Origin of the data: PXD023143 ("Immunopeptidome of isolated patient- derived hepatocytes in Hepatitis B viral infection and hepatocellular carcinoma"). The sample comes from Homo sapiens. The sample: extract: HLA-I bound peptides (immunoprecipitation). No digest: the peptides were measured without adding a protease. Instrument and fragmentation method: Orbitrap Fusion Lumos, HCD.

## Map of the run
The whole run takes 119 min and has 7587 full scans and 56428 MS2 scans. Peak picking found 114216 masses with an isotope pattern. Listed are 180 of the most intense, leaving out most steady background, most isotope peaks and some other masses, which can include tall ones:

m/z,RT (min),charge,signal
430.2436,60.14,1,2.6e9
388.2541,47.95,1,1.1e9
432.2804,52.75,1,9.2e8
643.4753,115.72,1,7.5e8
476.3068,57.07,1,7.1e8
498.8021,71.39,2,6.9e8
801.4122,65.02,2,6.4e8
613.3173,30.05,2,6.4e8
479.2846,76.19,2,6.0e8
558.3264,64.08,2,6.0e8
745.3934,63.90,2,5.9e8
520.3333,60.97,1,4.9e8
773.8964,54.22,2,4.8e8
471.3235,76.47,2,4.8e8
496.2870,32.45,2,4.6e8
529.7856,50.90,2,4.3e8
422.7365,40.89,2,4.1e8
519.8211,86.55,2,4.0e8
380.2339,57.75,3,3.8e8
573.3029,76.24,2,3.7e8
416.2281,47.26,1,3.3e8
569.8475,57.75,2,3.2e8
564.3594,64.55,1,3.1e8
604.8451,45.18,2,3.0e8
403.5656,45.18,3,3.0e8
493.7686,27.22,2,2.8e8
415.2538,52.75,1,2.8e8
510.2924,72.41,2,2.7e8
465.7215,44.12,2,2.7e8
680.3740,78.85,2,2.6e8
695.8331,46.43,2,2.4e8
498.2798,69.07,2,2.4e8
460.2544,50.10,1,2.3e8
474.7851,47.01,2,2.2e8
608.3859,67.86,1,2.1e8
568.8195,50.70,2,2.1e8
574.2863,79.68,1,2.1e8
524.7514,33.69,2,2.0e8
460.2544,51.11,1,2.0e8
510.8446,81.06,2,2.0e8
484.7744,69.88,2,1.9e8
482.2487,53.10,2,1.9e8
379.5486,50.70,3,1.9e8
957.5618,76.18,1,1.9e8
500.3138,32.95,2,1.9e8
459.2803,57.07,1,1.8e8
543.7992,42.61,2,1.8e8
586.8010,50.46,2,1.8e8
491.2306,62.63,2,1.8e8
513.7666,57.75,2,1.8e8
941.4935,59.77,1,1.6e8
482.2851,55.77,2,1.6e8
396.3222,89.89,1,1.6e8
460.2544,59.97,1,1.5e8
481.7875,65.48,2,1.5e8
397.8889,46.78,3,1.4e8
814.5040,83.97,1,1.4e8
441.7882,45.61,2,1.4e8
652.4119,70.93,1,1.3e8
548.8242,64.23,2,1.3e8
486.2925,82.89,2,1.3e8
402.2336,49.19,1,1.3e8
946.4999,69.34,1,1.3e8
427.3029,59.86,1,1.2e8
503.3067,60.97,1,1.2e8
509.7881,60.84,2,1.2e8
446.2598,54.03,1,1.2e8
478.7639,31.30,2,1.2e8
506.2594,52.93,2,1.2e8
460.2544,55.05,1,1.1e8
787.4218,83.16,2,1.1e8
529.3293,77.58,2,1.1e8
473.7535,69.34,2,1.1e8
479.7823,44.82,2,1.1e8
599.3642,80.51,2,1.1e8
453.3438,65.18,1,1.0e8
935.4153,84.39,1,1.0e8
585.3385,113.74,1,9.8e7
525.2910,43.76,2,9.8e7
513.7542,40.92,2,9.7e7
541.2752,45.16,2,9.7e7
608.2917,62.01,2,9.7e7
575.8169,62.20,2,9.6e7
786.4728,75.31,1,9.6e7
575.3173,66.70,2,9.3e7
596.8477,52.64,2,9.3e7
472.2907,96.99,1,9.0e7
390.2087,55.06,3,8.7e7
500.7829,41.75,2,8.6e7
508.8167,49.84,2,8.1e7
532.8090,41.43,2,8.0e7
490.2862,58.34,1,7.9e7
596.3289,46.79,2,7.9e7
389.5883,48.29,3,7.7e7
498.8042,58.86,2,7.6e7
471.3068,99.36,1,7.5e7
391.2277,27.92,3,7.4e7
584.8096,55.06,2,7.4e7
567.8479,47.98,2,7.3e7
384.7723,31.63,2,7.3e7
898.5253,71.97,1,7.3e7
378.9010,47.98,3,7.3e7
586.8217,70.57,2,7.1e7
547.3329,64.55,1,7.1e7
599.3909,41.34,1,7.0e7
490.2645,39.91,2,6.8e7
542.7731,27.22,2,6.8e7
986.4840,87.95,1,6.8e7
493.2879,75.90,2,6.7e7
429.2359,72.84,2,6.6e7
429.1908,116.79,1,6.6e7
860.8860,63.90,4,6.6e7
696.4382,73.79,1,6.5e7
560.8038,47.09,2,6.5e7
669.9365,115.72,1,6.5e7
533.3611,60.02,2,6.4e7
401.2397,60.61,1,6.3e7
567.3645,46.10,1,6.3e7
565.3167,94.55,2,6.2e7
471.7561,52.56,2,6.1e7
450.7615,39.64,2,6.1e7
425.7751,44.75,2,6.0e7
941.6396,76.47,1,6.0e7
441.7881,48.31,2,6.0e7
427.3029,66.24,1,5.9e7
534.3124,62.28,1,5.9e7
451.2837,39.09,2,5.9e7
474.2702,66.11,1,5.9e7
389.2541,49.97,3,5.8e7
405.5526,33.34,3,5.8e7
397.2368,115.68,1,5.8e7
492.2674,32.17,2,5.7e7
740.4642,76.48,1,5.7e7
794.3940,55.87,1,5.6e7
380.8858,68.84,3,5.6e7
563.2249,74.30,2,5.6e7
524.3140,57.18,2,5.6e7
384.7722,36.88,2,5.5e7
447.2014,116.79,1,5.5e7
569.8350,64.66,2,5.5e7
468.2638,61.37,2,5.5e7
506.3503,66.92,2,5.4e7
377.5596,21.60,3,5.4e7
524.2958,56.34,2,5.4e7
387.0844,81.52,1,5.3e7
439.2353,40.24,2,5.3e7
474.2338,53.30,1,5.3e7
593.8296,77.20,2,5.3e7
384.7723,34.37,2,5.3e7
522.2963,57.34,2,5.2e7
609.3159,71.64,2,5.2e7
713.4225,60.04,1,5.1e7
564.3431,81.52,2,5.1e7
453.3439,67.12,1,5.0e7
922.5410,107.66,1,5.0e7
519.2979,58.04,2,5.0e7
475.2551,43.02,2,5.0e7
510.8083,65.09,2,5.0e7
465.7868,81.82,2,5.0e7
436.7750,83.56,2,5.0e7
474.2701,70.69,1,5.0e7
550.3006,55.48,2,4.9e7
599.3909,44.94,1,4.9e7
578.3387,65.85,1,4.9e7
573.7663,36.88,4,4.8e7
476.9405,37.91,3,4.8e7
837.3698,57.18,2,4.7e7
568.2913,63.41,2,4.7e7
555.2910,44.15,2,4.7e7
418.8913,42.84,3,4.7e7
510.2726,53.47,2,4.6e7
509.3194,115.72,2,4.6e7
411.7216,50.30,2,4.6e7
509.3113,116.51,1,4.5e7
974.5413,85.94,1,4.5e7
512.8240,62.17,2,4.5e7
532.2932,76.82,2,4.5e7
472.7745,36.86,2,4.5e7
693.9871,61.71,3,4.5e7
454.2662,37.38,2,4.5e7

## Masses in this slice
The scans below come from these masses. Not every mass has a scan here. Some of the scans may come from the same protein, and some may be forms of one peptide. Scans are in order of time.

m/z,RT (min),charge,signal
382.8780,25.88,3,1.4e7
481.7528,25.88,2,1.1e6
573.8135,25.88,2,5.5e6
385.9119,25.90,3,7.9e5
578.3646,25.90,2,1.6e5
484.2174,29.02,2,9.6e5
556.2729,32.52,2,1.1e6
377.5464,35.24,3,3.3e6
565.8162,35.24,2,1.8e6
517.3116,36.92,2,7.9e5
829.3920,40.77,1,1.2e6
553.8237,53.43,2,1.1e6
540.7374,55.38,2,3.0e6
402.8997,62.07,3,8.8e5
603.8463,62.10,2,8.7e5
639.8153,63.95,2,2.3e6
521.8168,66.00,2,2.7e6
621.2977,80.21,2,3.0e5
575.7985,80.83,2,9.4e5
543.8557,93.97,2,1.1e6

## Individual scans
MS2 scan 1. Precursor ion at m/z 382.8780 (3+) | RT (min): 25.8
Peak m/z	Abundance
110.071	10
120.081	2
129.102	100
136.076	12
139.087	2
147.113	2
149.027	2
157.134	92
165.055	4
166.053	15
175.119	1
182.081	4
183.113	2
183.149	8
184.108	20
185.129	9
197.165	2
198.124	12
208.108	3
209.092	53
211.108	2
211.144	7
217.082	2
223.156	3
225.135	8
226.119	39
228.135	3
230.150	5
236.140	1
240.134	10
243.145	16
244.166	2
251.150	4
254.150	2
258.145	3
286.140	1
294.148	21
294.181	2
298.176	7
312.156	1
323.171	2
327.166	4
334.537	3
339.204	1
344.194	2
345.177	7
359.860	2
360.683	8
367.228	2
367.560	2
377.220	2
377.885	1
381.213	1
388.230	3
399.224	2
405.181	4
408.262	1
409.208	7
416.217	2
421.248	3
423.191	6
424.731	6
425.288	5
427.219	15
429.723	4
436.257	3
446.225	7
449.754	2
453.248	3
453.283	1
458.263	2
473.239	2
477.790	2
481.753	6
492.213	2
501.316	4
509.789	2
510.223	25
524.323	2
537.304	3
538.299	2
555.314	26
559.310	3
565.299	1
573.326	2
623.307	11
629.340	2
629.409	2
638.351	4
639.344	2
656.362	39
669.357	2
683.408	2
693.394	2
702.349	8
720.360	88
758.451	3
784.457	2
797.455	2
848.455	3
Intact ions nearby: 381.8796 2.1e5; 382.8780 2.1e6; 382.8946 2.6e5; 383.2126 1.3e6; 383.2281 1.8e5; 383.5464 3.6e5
ID: AINKPLSEKM[Oxidation]
Confidence: 0.99
Other candidates: none found
Fragment matches: y1 +M[Oxidation] 166.05 | y2 +K 294.15 | y3 +E 423.19 | y4 +S 510.22 | y5 +L 623.31 | y5^2 312.16 | y6 +P 720.36 | y6^2 360.68 | y7 +K 848.46 | y7^2 424.73 | y8^2 +N 481.75 | y9^2 +I 538.30 | b2 +AI 185.13 | b5 +NKP 524.32 | y2-64 230.15 | y3-18 405.18 | y4-64 446.23 | y4-18 492.21 | y5-64 559.31 | y6-64 656.36 | y6-18 702.35 | y7-64 784.46 | y7-17^2 416.22 | y8-64^2 449.75 | y8-17^2 473.24 | b5-17^2 254.15 | a2 157.13 | PLS internal 298.18 | SEK-18 internal 327.17 | SEK internal 345.18 | PLSE internal 427.22 | INKP internal 453.28 | LSEK internal 458.26 | PLSEK internal 555.31

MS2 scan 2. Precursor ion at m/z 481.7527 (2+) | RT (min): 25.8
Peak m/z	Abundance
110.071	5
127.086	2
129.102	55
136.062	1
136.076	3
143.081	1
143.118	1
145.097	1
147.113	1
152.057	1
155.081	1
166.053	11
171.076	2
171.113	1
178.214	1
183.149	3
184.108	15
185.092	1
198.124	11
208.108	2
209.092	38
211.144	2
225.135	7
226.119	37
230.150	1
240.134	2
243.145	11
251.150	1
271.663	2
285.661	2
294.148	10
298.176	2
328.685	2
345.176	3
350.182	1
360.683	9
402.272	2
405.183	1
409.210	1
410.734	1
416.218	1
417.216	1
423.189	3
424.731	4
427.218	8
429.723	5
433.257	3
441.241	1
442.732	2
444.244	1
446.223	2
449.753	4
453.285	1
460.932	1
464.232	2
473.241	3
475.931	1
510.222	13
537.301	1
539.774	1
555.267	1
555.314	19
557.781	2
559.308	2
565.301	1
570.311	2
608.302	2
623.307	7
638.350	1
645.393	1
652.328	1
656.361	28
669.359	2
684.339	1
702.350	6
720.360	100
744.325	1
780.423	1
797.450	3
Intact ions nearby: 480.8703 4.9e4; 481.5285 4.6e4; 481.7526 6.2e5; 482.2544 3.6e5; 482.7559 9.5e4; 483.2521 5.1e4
Compared with scan 1, the neutral mass is about 184.12 Da lighter. Shared peaks include scan 1's y1, y2, y3, y4, y5, y6, y6^2 and y7^2.
ID: NKPLSEKM[Oxidation]
Confidence: 0.99
Other candidates: none found
Fragment matches: y1 +M[Oxidation] 166.05 | y2 +K 294.15 | y3 +E 423.19 | y4 +S 510.22 | y5 +L 623.31 | y6 +P 720.36 | y6^2 360.68 | y7^2 +K 424.73 | b2 +NK 243.15 | b4 +PL 453.29 | b6 +SE 669.36 | b7 +K 797.45 | y2-64 230.15 | y3-18 405.18 | y4-64 446.22 | y5-64 559.31 | y6-64 656.36 | y6-18 702.35 | y6-64^2 328.69 | y7-17^2 416.22 | b2-18 225.14 | b2-17 226.12 | b6-17 652.33 | b7-17 780.42 | prec-64^2 449.75 | prec-17^2 473.24 | PL-28 internal 183.15 | PL internal 211.14 | PLS internal 298.18 | SEK internal 345.18 | PLSE internal 427.22 | PLSEK internal 555.31

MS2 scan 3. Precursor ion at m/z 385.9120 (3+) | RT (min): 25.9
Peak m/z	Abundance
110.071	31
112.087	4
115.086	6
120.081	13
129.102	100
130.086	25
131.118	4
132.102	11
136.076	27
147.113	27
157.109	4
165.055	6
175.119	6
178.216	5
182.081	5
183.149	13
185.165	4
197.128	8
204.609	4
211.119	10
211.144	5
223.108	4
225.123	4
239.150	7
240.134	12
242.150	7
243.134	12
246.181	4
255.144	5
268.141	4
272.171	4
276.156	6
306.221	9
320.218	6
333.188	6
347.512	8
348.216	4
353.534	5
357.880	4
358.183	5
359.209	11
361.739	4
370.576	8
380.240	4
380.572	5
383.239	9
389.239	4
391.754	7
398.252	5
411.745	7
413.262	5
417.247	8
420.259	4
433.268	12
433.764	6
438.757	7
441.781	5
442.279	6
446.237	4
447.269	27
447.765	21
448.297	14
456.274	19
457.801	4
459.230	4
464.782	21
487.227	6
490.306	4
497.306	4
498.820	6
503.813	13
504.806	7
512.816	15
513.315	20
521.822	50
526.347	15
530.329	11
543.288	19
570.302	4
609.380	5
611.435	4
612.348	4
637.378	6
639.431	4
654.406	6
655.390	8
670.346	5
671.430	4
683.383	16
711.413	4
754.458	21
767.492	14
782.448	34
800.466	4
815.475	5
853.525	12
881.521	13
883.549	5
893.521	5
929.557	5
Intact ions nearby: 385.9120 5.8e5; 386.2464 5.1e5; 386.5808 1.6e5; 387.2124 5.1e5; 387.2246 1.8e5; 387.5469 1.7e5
ID: IQRKIQKEL
Confidence: 0.99
Other candidates: none found
Fragment matches: y1 +L 132.10 | y3 +KE 389.24 | y8^2 521.82 | y8^3 348.22 | b2 +IQ 242.15 | b3 +R 398.25 | b4 +K 526.35 | b5 +I 639.43 | b5^2 320.22 | b6 +Q 767.49 | b7^2 +K 448.30 | b8^2 +E 512.82 | y2-18 243.13 | y8-17^2 513.32 | b2-17 225.12 | b8-18^2 503.81 | a5 611.44 | prec-17^3 380.24 | immonium R-17 112.09 | prec-17^3 iso1 380.57

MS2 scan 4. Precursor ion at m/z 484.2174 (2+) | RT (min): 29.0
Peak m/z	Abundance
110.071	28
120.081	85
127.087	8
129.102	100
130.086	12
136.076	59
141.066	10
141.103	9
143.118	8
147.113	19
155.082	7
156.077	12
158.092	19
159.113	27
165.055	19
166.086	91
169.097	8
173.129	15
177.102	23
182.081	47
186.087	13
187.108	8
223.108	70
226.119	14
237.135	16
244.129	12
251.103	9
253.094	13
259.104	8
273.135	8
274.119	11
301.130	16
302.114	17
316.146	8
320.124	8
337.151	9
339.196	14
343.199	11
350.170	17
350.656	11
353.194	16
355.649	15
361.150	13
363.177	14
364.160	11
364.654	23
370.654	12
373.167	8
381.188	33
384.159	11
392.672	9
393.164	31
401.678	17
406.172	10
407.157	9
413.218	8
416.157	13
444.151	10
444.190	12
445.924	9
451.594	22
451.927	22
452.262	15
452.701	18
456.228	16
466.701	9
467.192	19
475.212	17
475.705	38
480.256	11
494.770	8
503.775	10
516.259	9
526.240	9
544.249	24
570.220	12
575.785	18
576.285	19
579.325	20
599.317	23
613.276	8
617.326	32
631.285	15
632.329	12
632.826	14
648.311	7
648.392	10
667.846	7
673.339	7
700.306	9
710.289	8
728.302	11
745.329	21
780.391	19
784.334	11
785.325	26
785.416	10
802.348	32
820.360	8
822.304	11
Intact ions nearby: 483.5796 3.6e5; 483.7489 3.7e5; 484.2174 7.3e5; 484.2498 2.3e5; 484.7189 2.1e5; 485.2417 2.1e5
ID: KDHYSNGF
Confidence: 0.99
Other candidates: none found
Fragment matches: y1 +F 166.09 | y2 +G 223.11 | y3 +N 337.15 | b2 +KD 244.13 | b3 +H 381.19 | b4 +Y 544.25 | b5 +S 631.29 | b5^2 316.15 | b6 +N 745.33 | b6^2 373.17 | b7 +G 802.35 | b7^2 401.68 | y3-17 320.12 | y4-18 406.17 | y4-17 407.16 | y5-17 570.22 | y7-17 822.30 | b2-18 226.12 | b3-18 363.18 | b3-17 364.16 | b4-18 526.24 | b5-18 613.28 | b6-17 728.30 | b6-17^2 364.65 | b7-18 784.33 | b7-17 785.33 | b7-18^2 392.67 | b7-17^2 393.16 | a3 353.19 | a4 516.26 | prec-18^2 475.21 | prec-17^2 475.71 | YS internal 251.10 | DH internal 253.09 | SNG internal 259.10 | HY-28 internal 273.14 | HY internal 301.13 | DHY internal 416.16 | immonium H 110.07 | immonium F 120.08 | immonium Y 136.08

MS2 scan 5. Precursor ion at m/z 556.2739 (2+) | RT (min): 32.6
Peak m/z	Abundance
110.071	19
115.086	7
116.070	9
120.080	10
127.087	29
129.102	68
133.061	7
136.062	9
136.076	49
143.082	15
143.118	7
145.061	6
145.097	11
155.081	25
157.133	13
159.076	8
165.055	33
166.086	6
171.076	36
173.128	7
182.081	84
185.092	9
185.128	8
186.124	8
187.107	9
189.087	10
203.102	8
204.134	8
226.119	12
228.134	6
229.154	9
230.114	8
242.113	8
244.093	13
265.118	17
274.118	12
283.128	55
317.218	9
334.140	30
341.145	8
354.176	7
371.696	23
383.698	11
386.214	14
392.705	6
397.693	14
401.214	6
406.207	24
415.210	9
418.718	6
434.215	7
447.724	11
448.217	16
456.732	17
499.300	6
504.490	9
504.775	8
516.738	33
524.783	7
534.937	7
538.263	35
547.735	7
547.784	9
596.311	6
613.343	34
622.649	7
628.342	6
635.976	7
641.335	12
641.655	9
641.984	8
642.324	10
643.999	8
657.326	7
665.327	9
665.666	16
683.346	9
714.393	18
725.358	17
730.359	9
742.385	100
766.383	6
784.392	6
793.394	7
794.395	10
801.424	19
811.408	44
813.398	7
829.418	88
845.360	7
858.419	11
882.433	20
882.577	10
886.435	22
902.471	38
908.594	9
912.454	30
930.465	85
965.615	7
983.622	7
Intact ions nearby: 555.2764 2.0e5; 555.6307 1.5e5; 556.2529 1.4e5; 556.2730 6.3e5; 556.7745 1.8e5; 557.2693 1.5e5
ID: TQRLNESTY
Confidence: 0.99
Other candidates: none found
Fragment matches: y1 +Y 182.08 | y2 +T 283.13 | y7 882.43 | b2 +TQ 230.11 | b3 +R 386.21 | b4 +L 499.30 | b5 +N 613.34 | b6 +E 742.39 | b6^2 371.70 | b7 +S 829.42 | b7^2 415.21 | b8 +T 930.47 | y2-18 265.12 | b5-17 596.31 | b6-17 725.36 | b7-18 811.41 | b7-18^2 406.21 | b8-18 912.45 | b8-18^2 456.73 | a6 714.39 | a7 801.42 | a8 902.47 | ST-18 internal 171.08 | ST internal 189.09 | LN internal 228.13 | NE internal 244.09 | immonium Y 136.08

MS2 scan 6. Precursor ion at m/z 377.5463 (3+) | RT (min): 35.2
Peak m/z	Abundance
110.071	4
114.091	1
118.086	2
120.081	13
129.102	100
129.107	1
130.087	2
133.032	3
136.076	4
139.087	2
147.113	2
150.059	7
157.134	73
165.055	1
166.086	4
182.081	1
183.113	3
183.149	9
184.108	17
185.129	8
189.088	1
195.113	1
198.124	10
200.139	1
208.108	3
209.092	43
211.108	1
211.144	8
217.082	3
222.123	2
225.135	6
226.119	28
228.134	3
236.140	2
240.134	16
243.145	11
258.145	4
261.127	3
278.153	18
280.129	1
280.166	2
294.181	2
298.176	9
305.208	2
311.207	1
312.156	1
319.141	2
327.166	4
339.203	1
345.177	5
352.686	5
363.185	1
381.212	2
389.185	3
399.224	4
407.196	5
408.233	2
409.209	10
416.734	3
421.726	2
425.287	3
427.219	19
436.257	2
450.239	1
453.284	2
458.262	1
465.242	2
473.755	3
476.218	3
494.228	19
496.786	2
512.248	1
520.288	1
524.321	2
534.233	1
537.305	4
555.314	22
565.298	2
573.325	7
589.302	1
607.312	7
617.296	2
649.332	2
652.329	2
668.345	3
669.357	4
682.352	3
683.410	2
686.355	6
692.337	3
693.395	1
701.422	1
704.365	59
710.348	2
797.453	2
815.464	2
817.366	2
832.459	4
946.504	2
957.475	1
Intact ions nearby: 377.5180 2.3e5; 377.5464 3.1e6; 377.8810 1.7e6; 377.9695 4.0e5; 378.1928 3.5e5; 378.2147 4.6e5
Relative to scan 1, the neutral mass is about 16.00 Da lighter. Recurring here: that scan's b2 and b5. Moved by the same mass: that scan's y1 to 150.06, y2 to 278.15, y3 to 407.20, y4 to 494.23, y5 to 607.31.
ID: AINKPLSEKM
Confidence: 0.99
Other candidates: none found
Fragment matches: y1 +M 150.06 | y2 +K 278.15 | y3 +E 407.20 | y4 +S 494.23 | y5 +L 607.31 | y6 +P 704.37 | y6^2 352.69 | y7 +K 832.46 | y7^2 416.73 | y8 +N 946.50 | y8^2 473.76 | b2 +AI 185.13 | b5 +NKP 524.32 | y2-17 261.13 | y3-18 389.19 | y4-18 476.22 | y5-18 589.30 | y6-18 686.36 | y8-17^2 465.24 | a2 157.13 | PLS-18 internal 280.17 | PLS internal 298.18 | SEK-18 internal 327.17 | SEK internal 345.18 | PLSE internal 427.22 | INKP internal 453.28 | LSEK internal 458.26 | PLSEK internal 555.31

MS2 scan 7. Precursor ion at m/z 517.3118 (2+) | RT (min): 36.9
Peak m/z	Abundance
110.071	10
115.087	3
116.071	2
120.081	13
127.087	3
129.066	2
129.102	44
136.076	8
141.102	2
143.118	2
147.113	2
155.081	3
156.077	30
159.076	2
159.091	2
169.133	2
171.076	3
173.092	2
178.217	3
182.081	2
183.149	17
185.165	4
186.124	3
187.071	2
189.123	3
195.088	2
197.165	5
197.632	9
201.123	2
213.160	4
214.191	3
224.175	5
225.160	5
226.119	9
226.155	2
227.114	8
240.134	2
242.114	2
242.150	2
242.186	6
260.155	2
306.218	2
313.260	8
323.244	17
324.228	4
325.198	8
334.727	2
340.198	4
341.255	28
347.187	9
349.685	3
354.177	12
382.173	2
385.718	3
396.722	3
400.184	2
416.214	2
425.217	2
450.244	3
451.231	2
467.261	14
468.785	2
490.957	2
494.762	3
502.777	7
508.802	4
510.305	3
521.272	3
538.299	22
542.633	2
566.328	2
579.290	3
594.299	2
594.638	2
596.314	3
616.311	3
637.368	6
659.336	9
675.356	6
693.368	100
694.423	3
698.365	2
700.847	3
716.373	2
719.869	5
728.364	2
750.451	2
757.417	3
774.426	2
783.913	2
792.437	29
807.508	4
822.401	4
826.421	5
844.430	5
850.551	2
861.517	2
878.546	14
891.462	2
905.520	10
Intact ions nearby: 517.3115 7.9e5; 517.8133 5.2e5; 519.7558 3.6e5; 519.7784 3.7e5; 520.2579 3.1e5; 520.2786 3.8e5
ID: KLVPQQLAH
Confidence: 0.99
Other candidates: none found
Fragment matches: y1 +H 156.08 | y2 +A 227.11 | y3 +L 340.20 | y5 +QQ 596.31 | y6 +P 693.37 | y6^2 347.19 | y7 +V 792.44 | y7^2 396.72 | y8 +L 905.52 | b2 +KL 242.19 | b3 +V 341.26 | b6 +PQQ 694.42 | b7 +L 807.51 | b8 +A 878.55 | y4-18 450.24 | y4-17 451.23 | y4-17^2 226.12 | y5-17 579.29 | b2-18 224.18 | b2-17 225.16 | b3-18 323.24 | b3-17 324.23 | b8-17 861.52 | a2 214.19 | a3 313.26 | a8 850.55 | prec-17^2 508.80 | LV-28 internal 185.17 | LV internal 213.16 | QL internal 242.15 | PQQ internal 354.18 | PQQL internal 467.26 | PQQLA internal 538.30 | immonium H 110.07

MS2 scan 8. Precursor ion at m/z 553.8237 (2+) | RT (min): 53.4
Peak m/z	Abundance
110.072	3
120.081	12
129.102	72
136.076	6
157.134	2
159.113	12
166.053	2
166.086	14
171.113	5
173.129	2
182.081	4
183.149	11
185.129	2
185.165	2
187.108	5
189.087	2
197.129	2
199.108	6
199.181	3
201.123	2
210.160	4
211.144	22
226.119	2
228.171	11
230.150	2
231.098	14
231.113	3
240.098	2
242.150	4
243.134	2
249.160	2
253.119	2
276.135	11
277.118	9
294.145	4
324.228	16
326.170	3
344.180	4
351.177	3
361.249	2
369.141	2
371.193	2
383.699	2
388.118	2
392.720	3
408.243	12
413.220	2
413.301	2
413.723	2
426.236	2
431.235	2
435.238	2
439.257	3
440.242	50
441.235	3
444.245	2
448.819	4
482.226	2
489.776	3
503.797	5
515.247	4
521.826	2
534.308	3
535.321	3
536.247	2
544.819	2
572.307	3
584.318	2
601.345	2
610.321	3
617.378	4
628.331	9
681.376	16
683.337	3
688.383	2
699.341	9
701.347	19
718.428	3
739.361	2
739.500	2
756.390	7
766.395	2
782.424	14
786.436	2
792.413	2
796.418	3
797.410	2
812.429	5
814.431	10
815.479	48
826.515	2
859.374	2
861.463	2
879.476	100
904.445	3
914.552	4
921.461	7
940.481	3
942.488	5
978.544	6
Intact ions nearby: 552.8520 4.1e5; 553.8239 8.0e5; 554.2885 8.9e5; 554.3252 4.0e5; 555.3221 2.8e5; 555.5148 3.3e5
ID: KVPTFVRM[Oxidation]L
Confidence: 0.99
Other candidates: none found
Fragment matches: y3 +RM[Oxidation]L 435.24 | y4 +V 534.31 | y5 +F 681.38 | y6 +T 782.42 | y7 +P 879.48 | y7^2 440.24 | y8 +V 978.54 | y8^2 489.78 | b2 +KV 228.17 | y5-64 617.38 | y6-64 718.43 | y7-64 815.48 | y7-18 861.46 | y7-64^2 408.24 | y7-18^2 431.24 | y8-64 914.55 | b2-18 210.16 | b2-17 211.14 | prec-64^2 521.83 | prec-18^2 544.82 | PTFVR internal 601.35 | immonium F 120.08

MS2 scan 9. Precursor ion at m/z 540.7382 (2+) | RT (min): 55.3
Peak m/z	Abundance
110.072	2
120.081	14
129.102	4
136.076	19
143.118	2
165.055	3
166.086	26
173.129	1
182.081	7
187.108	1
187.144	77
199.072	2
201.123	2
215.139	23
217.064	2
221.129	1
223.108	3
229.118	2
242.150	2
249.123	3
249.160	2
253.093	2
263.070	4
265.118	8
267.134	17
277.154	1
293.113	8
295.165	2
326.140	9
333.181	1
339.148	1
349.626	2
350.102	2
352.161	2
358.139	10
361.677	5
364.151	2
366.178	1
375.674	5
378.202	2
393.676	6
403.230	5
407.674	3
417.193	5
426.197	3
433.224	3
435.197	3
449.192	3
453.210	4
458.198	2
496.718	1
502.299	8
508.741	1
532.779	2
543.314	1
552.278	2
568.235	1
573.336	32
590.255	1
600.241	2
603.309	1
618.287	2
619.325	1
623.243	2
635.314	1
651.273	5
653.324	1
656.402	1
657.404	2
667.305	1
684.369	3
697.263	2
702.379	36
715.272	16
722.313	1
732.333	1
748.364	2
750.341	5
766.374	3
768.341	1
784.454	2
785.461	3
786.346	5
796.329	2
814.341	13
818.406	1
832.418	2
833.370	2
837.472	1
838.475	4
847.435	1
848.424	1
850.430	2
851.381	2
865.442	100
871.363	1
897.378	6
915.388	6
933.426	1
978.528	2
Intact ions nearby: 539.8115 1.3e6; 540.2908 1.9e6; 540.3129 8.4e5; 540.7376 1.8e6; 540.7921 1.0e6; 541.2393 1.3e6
ID: M[Oxidation]DSIHDVTF
Confidence: 0.99
Other candidates: none found
Fragment matches: y1 +F 166.09 | y2 +T 267.13 | y5 +HDV 618.29 | y7 +SI 818.41 | y8 +D 933.43 | b2 +M[Oxidation]D 263.07 | b3 +S 350.10 | b5 +IH 600.24 | b6 +D 715.27 | b6^2 358.14 | b7 +V 814.34 | b7^2 407.67 | b8 +T 915.39 | b8^2 458.20 | y2-18 249.12 | b2-64 199.07 | b6-64 651.27 | b6-18 697.26 | b7-64 750.34 | b7-18 796.33 | b8-18 897.38 | b8-18^2 449.19 | a7 786.35 | prec-64^2 508.74 | HDV internal 352.16 | IHD internal 366.18 | DSIH internal 453.21 | immonium H 110.07 | immonium F 120.08

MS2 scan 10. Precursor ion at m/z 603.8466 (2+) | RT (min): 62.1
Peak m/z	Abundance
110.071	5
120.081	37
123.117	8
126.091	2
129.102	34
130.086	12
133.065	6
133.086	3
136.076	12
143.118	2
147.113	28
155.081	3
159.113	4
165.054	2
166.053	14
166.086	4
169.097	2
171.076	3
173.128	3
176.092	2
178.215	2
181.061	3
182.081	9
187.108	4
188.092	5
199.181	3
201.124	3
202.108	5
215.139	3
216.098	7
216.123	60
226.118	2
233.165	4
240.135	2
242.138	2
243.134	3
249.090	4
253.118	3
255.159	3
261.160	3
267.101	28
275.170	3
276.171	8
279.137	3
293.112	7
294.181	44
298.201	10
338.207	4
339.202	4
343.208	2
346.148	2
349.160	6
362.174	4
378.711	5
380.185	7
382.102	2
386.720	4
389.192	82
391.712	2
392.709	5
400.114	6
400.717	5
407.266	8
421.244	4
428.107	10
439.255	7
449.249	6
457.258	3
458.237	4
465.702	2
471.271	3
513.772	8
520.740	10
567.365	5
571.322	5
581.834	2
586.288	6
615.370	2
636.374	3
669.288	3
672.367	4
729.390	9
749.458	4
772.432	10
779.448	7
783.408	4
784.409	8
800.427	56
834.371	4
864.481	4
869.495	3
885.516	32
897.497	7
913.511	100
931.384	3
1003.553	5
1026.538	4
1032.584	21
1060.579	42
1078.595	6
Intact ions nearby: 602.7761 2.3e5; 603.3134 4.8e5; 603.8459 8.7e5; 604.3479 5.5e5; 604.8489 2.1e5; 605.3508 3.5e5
ID: SVRDITGALFK
Confidence: 0.99
Other candidates: none found
Fragment matches: y1 +K 147.11 | y2 +F 294.18 | y3 +L 407.27 | y6 +TGA 636.37 | y7 +I 749.46 | y8 +D 864.48 | b2 +SV 187.11 | b3 +R 343.21 | b4 +D 458.24 | b5 +I 571.32 | b6 +T 672.37 | b7 +G 729.39 | b8 +A 800.43 | b8^2 400.72 | b9 +L 913.51 | b9^2 457.26 | b10 +F 1060.58 | y1-18 129.10 | y1-17 130.09 | y2-18 276.17 | y9-17 1003.55 | b2-18 169.10 | b8-17 783.41 | b8-18^2 391.71 | a2 159.11 | a8 772.43 | a9 885.52 | a10 1032.58 | immonium F 120.08

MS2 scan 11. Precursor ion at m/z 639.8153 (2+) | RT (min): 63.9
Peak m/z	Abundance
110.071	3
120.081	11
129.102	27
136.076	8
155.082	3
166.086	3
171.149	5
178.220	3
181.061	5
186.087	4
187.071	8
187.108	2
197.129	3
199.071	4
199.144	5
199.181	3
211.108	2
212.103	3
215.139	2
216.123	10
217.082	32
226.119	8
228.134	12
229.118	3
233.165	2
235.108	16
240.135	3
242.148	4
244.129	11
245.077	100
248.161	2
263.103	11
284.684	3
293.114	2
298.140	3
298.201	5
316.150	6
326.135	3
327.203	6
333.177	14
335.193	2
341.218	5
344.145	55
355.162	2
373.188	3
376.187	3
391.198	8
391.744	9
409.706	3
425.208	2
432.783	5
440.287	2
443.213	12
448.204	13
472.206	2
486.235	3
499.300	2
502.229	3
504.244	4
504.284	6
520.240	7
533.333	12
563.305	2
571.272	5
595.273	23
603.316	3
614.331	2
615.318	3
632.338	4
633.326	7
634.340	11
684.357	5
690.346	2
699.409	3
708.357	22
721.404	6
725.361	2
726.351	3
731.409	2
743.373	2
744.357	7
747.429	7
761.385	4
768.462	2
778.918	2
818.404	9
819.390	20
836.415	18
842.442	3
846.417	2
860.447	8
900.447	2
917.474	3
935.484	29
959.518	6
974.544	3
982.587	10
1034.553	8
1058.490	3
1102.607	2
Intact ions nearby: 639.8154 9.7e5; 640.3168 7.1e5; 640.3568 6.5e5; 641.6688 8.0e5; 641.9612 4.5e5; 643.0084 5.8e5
ID: DEVVQIFDKEG
Confidence: 0.99
Other candidates: none found
Fragment matches: y3 +KEG 333.18 | y4 +D 448.20 | y5 +F 595.27 | y5^2 298.14 | y6 +I 708.36 | y7 +Q 836.42 | y8 +V 935.48 | y9 +V 1034.55 | b2 +DE 245.08 | b3 +V 344.15 | b4 +V 443.21 | b5 +Q 571.27 | b6 +I 684.36 | y2-18 187.07 | y6-18 690.35 | y7-18 818.40 | y7-17 819.39 | y7-18^2 409.71 | y8-18 917.47 | b3-18 326.14 | b4-18 425.21 | a2 217.08 | a3 316.15 | VV-28 internal 171.15 | VV internal 199.14 | EV-18 internal 211.11 | VQ internal 228.13 | EV internal 229.12 | FD-28 internal 235.11 | QI internal 242.15 | DK internal 244.13 | FD internal 263.10 | VVQ internal 327.20 | VQI internal 341.22 | IFD internal 376.19 | FDK internal 391.20 | VVQI internal 440.29 | QIFD internal 504.24 | IFDK internal 504.28 | FDKE internal 520.24 | immonium F 120.08

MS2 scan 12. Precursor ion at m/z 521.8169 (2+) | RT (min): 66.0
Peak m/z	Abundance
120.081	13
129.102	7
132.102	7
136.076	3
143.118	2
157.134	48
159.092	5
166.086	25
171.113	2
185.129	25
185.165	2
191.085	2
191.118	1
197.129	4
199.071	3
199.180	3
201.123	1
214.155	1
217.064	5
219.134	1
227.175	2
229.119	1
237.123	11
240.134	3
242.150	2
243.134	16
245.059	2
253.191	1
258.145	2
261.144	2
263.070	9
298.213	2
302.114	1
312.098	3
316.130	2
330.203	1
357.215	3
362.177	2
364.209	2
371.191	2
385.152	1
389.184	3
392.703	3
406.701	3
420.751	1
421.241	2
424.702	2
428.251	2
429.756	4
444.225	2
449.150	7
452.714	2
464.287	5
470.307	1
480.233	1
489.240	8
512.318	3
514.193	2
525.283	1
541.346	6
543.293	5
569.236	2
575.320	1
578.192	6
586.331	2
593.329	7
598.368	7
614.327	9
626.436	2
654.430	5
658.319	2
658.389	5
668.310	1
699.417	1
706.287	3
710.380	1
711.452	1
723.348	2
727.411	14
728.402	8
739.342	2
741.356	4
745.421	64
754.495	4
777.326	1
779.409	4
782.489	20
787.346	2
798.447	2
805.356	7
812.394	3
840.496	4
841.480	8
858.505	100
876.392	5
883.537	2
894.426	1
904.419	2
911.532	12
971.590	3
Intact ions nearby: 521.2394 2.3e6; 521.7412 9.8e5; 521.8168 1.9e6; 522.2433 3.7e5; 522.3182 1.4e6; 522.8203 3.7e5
ID: ALISRLQEL
Confidence: 0.99
Other candidates: none found
Fragment matches: y1 +L 132.10 | y2 +E 261.14 | y5 +RLQ 658.39 | y6 +S 745.42 | y7 +I 858.51 | y7^2 429.76 | y8 +L 971.59 | b2 +AL 185.13 | b3 +I 298.21 | b5 +SR 541.35 | b6 +L 654.43 | b7 +Q 782.49 | b8 +E 911.53 | y2-18 243.13 | y3-18 371.19 | y6-18 727.41 | y6-17 728.40 | y6-18^2 364.21 | y7-18 840.50 | y7-17 841.48 | y7-18^2 420.75 | y7-17^2 421.24 | a2 157.13 | a6 626.44 | a7 754.50 | a8 883.54 | LI-28 internal 199.18 | IS internal 201.12 | LQ-28 internal 214.16 | LI internal 227.18 | LQ internal 242.15 | LISR internal 470.31
Looks chimeric with: M[Oxidation]DWEKVAF (2+), giving y1 166.09 | y2 237.12 | b2 263.07 | b3 449.15 | y4 464.29 | b4 578.19 | y5 593.33 | b5 706.29 | y6 779.41 | b6 805.36 | b7 876.39

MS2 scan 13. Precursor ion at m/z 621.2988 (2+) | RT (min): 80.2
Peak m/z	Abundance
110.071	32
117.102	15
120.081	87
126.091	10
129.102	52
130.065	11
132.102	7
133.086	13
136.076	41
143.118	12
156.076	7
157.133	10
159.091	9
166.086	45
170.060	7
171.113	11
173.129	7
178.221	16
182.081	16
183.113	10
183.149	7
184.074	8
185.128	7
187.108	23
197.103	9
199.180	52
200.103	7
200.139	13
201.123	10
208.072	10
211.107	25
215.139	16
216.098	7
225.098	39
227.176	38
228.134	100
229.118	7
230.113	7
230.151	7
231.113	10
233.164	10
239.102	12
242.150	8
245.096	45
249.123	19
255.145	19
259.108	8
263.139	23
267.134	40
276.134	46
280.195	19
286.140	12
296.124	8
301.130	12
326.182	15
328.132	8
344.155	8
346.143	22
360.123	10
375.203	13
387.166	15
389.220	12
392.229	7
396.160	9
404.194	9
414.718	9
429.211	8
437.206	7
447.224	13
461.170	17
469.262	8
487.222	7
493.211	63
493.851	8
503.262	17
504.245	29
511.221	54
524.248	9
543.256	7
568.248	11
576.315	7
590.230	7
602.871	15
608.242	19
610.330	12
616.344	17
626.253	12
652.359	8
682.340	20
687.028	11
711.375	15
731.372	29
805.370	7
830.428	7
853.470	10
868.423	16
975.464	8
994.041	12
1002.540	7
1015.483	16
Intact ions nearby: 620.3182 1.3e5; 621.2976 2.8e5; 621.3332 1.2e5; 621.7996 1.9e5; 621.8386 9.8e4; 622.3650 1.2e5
ID: VQFQIDPM[Oxidation]TF
Confidence: 0.99
Other candidates: none found
Fragment matches: y1 +F 166.09 | y2 +T 267.13 | y4 +PM[Oxidation] 511.22 | y5 +D 626.25 | b2 +VQ 228.13 | b3 +F 375.20 | b4 +Q 503.26 | b5 +I 616.34 | b6 +D 731.37 | b8 +PM[Oxidation] 975.46 | y2-18 249.12 | y3-18 396.16 | y4-64 447.22 | y4-18 493.21 | y5-18 608.24 | b2-17 211.11 | a2 200.14 | PM[Oxidation]T-18 internal 328.13 | PM[Oxidation]T internal 346.14 | DPM[Oxidation] internal 360.12 | FQI internal 389.22 | QFQ internal 404.19 | DPM[Oxidation]T internal 461.17 | FQID internal 504.25 | immonium F 120.08

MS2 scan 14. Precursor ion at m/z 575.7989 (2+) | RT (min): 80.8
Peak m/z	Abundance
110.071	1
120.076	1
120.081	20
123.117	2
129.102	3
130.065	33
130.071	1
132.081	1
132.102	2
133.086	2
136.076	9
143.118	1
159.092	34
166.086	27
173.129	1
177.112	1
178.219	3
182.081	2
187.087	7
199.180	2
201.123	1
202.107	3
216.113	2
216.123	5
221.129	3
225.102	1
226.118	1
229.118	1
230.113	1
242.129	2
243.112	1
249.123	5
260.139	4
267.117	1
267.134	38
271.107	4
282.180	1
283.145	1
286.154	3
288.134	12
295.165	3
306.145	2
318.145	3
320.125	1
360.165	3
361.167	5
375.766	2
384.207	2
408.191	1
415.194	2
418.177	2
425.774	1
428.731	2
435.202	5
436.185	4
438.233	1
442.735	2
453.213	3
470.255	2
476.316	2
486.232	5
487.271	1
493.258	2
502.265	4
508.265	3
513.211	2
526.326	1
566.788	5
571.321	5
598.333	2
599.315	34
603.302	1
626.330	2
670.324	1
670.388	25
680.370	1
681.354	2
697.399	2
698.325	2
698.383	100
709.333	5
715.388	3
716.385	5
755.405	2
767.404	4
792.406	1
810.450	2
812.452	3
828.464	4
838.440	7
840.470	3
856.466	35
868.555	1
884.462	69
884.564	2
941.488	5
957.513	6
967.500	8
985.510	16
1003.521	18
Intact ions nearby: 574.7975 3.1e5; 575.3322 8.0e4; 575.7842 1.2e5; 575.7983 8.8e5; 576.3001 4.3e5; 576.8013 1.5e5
ID: REEALVWTF
Confidence: 0.99
Other candidates: none found
Fragment matches: y1 +F 166.09 | y2 +T 267.13 | y3 +W 453.21 | b2 +RE 286.15 | b3 +E 415.19 | b4 +A 486.23 | b5 +L 599.32 | b6 +V 698.38 | b7 +W 884.46 | b7^2 442.74 | b8 +T 985.51 | b8^2 493.26 | y2-18 249.12 | y3-18 435.20 | b6-18 680.37 | b6-17 681.35 | b8-18 967.50 | a5 571.32 | a6 670.39 | a7 856.47 | a8 957.51 | prec-18^2 566.79 | WT-28 internal 260.14 | WT internal 288.13 | immonium F 120.08 | immonium W 159.09

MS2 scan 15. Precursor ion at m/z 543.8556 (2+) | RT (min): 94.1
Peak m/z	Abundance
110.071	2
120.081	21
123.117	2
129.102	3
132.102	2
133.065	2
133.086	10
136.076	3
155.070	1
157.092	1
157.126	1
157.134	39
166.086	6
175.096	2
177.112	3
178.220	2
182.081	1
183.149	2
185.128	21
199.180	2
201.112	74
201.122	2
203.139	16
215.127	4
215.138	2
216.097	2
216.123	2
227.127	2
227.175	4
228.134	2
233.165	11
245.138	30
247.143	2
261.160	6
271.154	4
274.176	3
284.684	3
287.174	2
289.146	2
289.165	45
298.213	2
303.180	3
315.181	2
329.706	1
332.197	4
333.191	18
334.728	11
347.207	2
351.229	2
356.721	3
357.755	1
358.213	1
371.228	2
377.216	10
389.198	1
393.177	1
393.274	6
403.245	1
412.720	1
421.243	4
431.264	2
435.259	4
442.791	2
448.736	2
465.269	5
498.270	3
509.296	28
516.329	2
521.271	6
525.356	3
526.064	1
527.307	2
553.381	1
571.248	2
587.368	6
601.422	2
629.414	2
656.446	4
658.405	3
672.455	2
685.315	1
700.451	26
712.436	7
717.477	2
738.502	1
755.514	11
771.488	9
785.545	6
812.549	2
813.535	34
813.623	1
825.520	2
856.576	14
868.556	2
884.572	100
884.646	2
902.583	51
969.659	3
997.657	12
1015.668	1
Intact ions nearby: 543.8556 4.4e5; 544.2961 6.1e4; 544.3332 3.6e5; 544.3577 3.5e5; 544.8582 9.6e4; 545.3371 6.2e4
ID: ALFVRLLALA
Confidence: 0.99
Other candidates: none found
Fragment matches: y2 +LA 203.14 | y3 +A 274.18 | y6 +RLL 656.45 | y7 +V 755.51 | y8 +F 902.58 | y9 +L 1015.67 | b2 +AL 185.13 | b3 +F 332.20 | b4 +V 431.26 | b5 +R 587.37 | b6 +L 700.45 | b7 +L 813.54 | b8 +A 884.57 | b8^2 442.79 | b9 +L 997.66 | a2 157.13 | a6 672.46 | a7 785.55 | a8 856.58 | a9 969.66 | LL-28 internal 199.18 | LL internal 227.18 | LF-28 internal 233.17 | FV internal 247.14 | LF internal 261.16 | LLA internal 298.21 | FVR internal 403.25 | LFVR internal 516.33 | immonium F 120.08

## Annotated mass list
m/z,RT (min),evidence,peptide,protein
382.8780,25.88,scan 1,AINKPLSEKM[Oxidation],CYP1A2
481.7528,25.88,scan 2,NKPLSEKM[Oxidation],CYP1A2
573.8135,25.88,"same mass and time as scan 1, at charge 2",AINKPLSEKM[Oxidation],CYP1A2
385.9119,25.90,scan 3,IQRKIQKEL,CYP1A2
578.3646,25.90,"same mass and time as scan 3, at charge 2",IQRKIQKEL,CYP1A2
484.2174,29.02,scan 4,KDHYSNGF,CAPZA1
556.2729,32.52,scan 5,TQRLNESTY,HELZ2
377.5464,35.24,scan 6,AINKPLSEKM,CYP1A2
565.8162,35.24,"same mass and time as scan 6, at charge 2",AINKPLSEKM,CYP1A2
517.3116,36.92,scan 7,KLVPQQLAH,COX5B
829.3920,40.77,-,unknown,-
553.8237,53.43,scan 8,KVPTFVRM[Oxidation]L,PITPNA
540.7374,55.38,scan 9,M[Oxidation]DSIHDVTF,IBTK
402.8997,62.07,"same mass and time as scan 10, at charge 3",SVRDITGALFK,CYP1A2
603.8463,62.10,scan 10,SVRDITGALFK,CYP1A2
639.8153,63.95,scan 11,DEVVQIFDKEG,CMPK1
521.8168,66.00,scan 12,ALISRLQEL,CYP1A2
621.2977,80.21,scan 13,VQFQIDPM[Oxidation]TF,HELZ2
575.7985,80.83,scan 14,REEALVWTF,HELZ2
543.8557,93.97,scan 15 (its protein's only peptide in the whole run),ALFVRLLALA,TGFBI (rests on one peptide)

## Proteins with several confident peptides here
- Scans 1, 2, 3, 6, 10 and 12: 5 peptides of Cytochrome P450 1A2 (CYP1A2, P05177). These scans cover residues 171-179, 279-289, 339-347 and 439-448 of its 516 residues.
- Scans 5, 13 and 14: 3 peptides of 3'-5' exoribonuclease HELZ2 (HELZ2, Q9BYK8). These scans cover residues 38-46, 113-121 and 716-725 of its 2896 residues.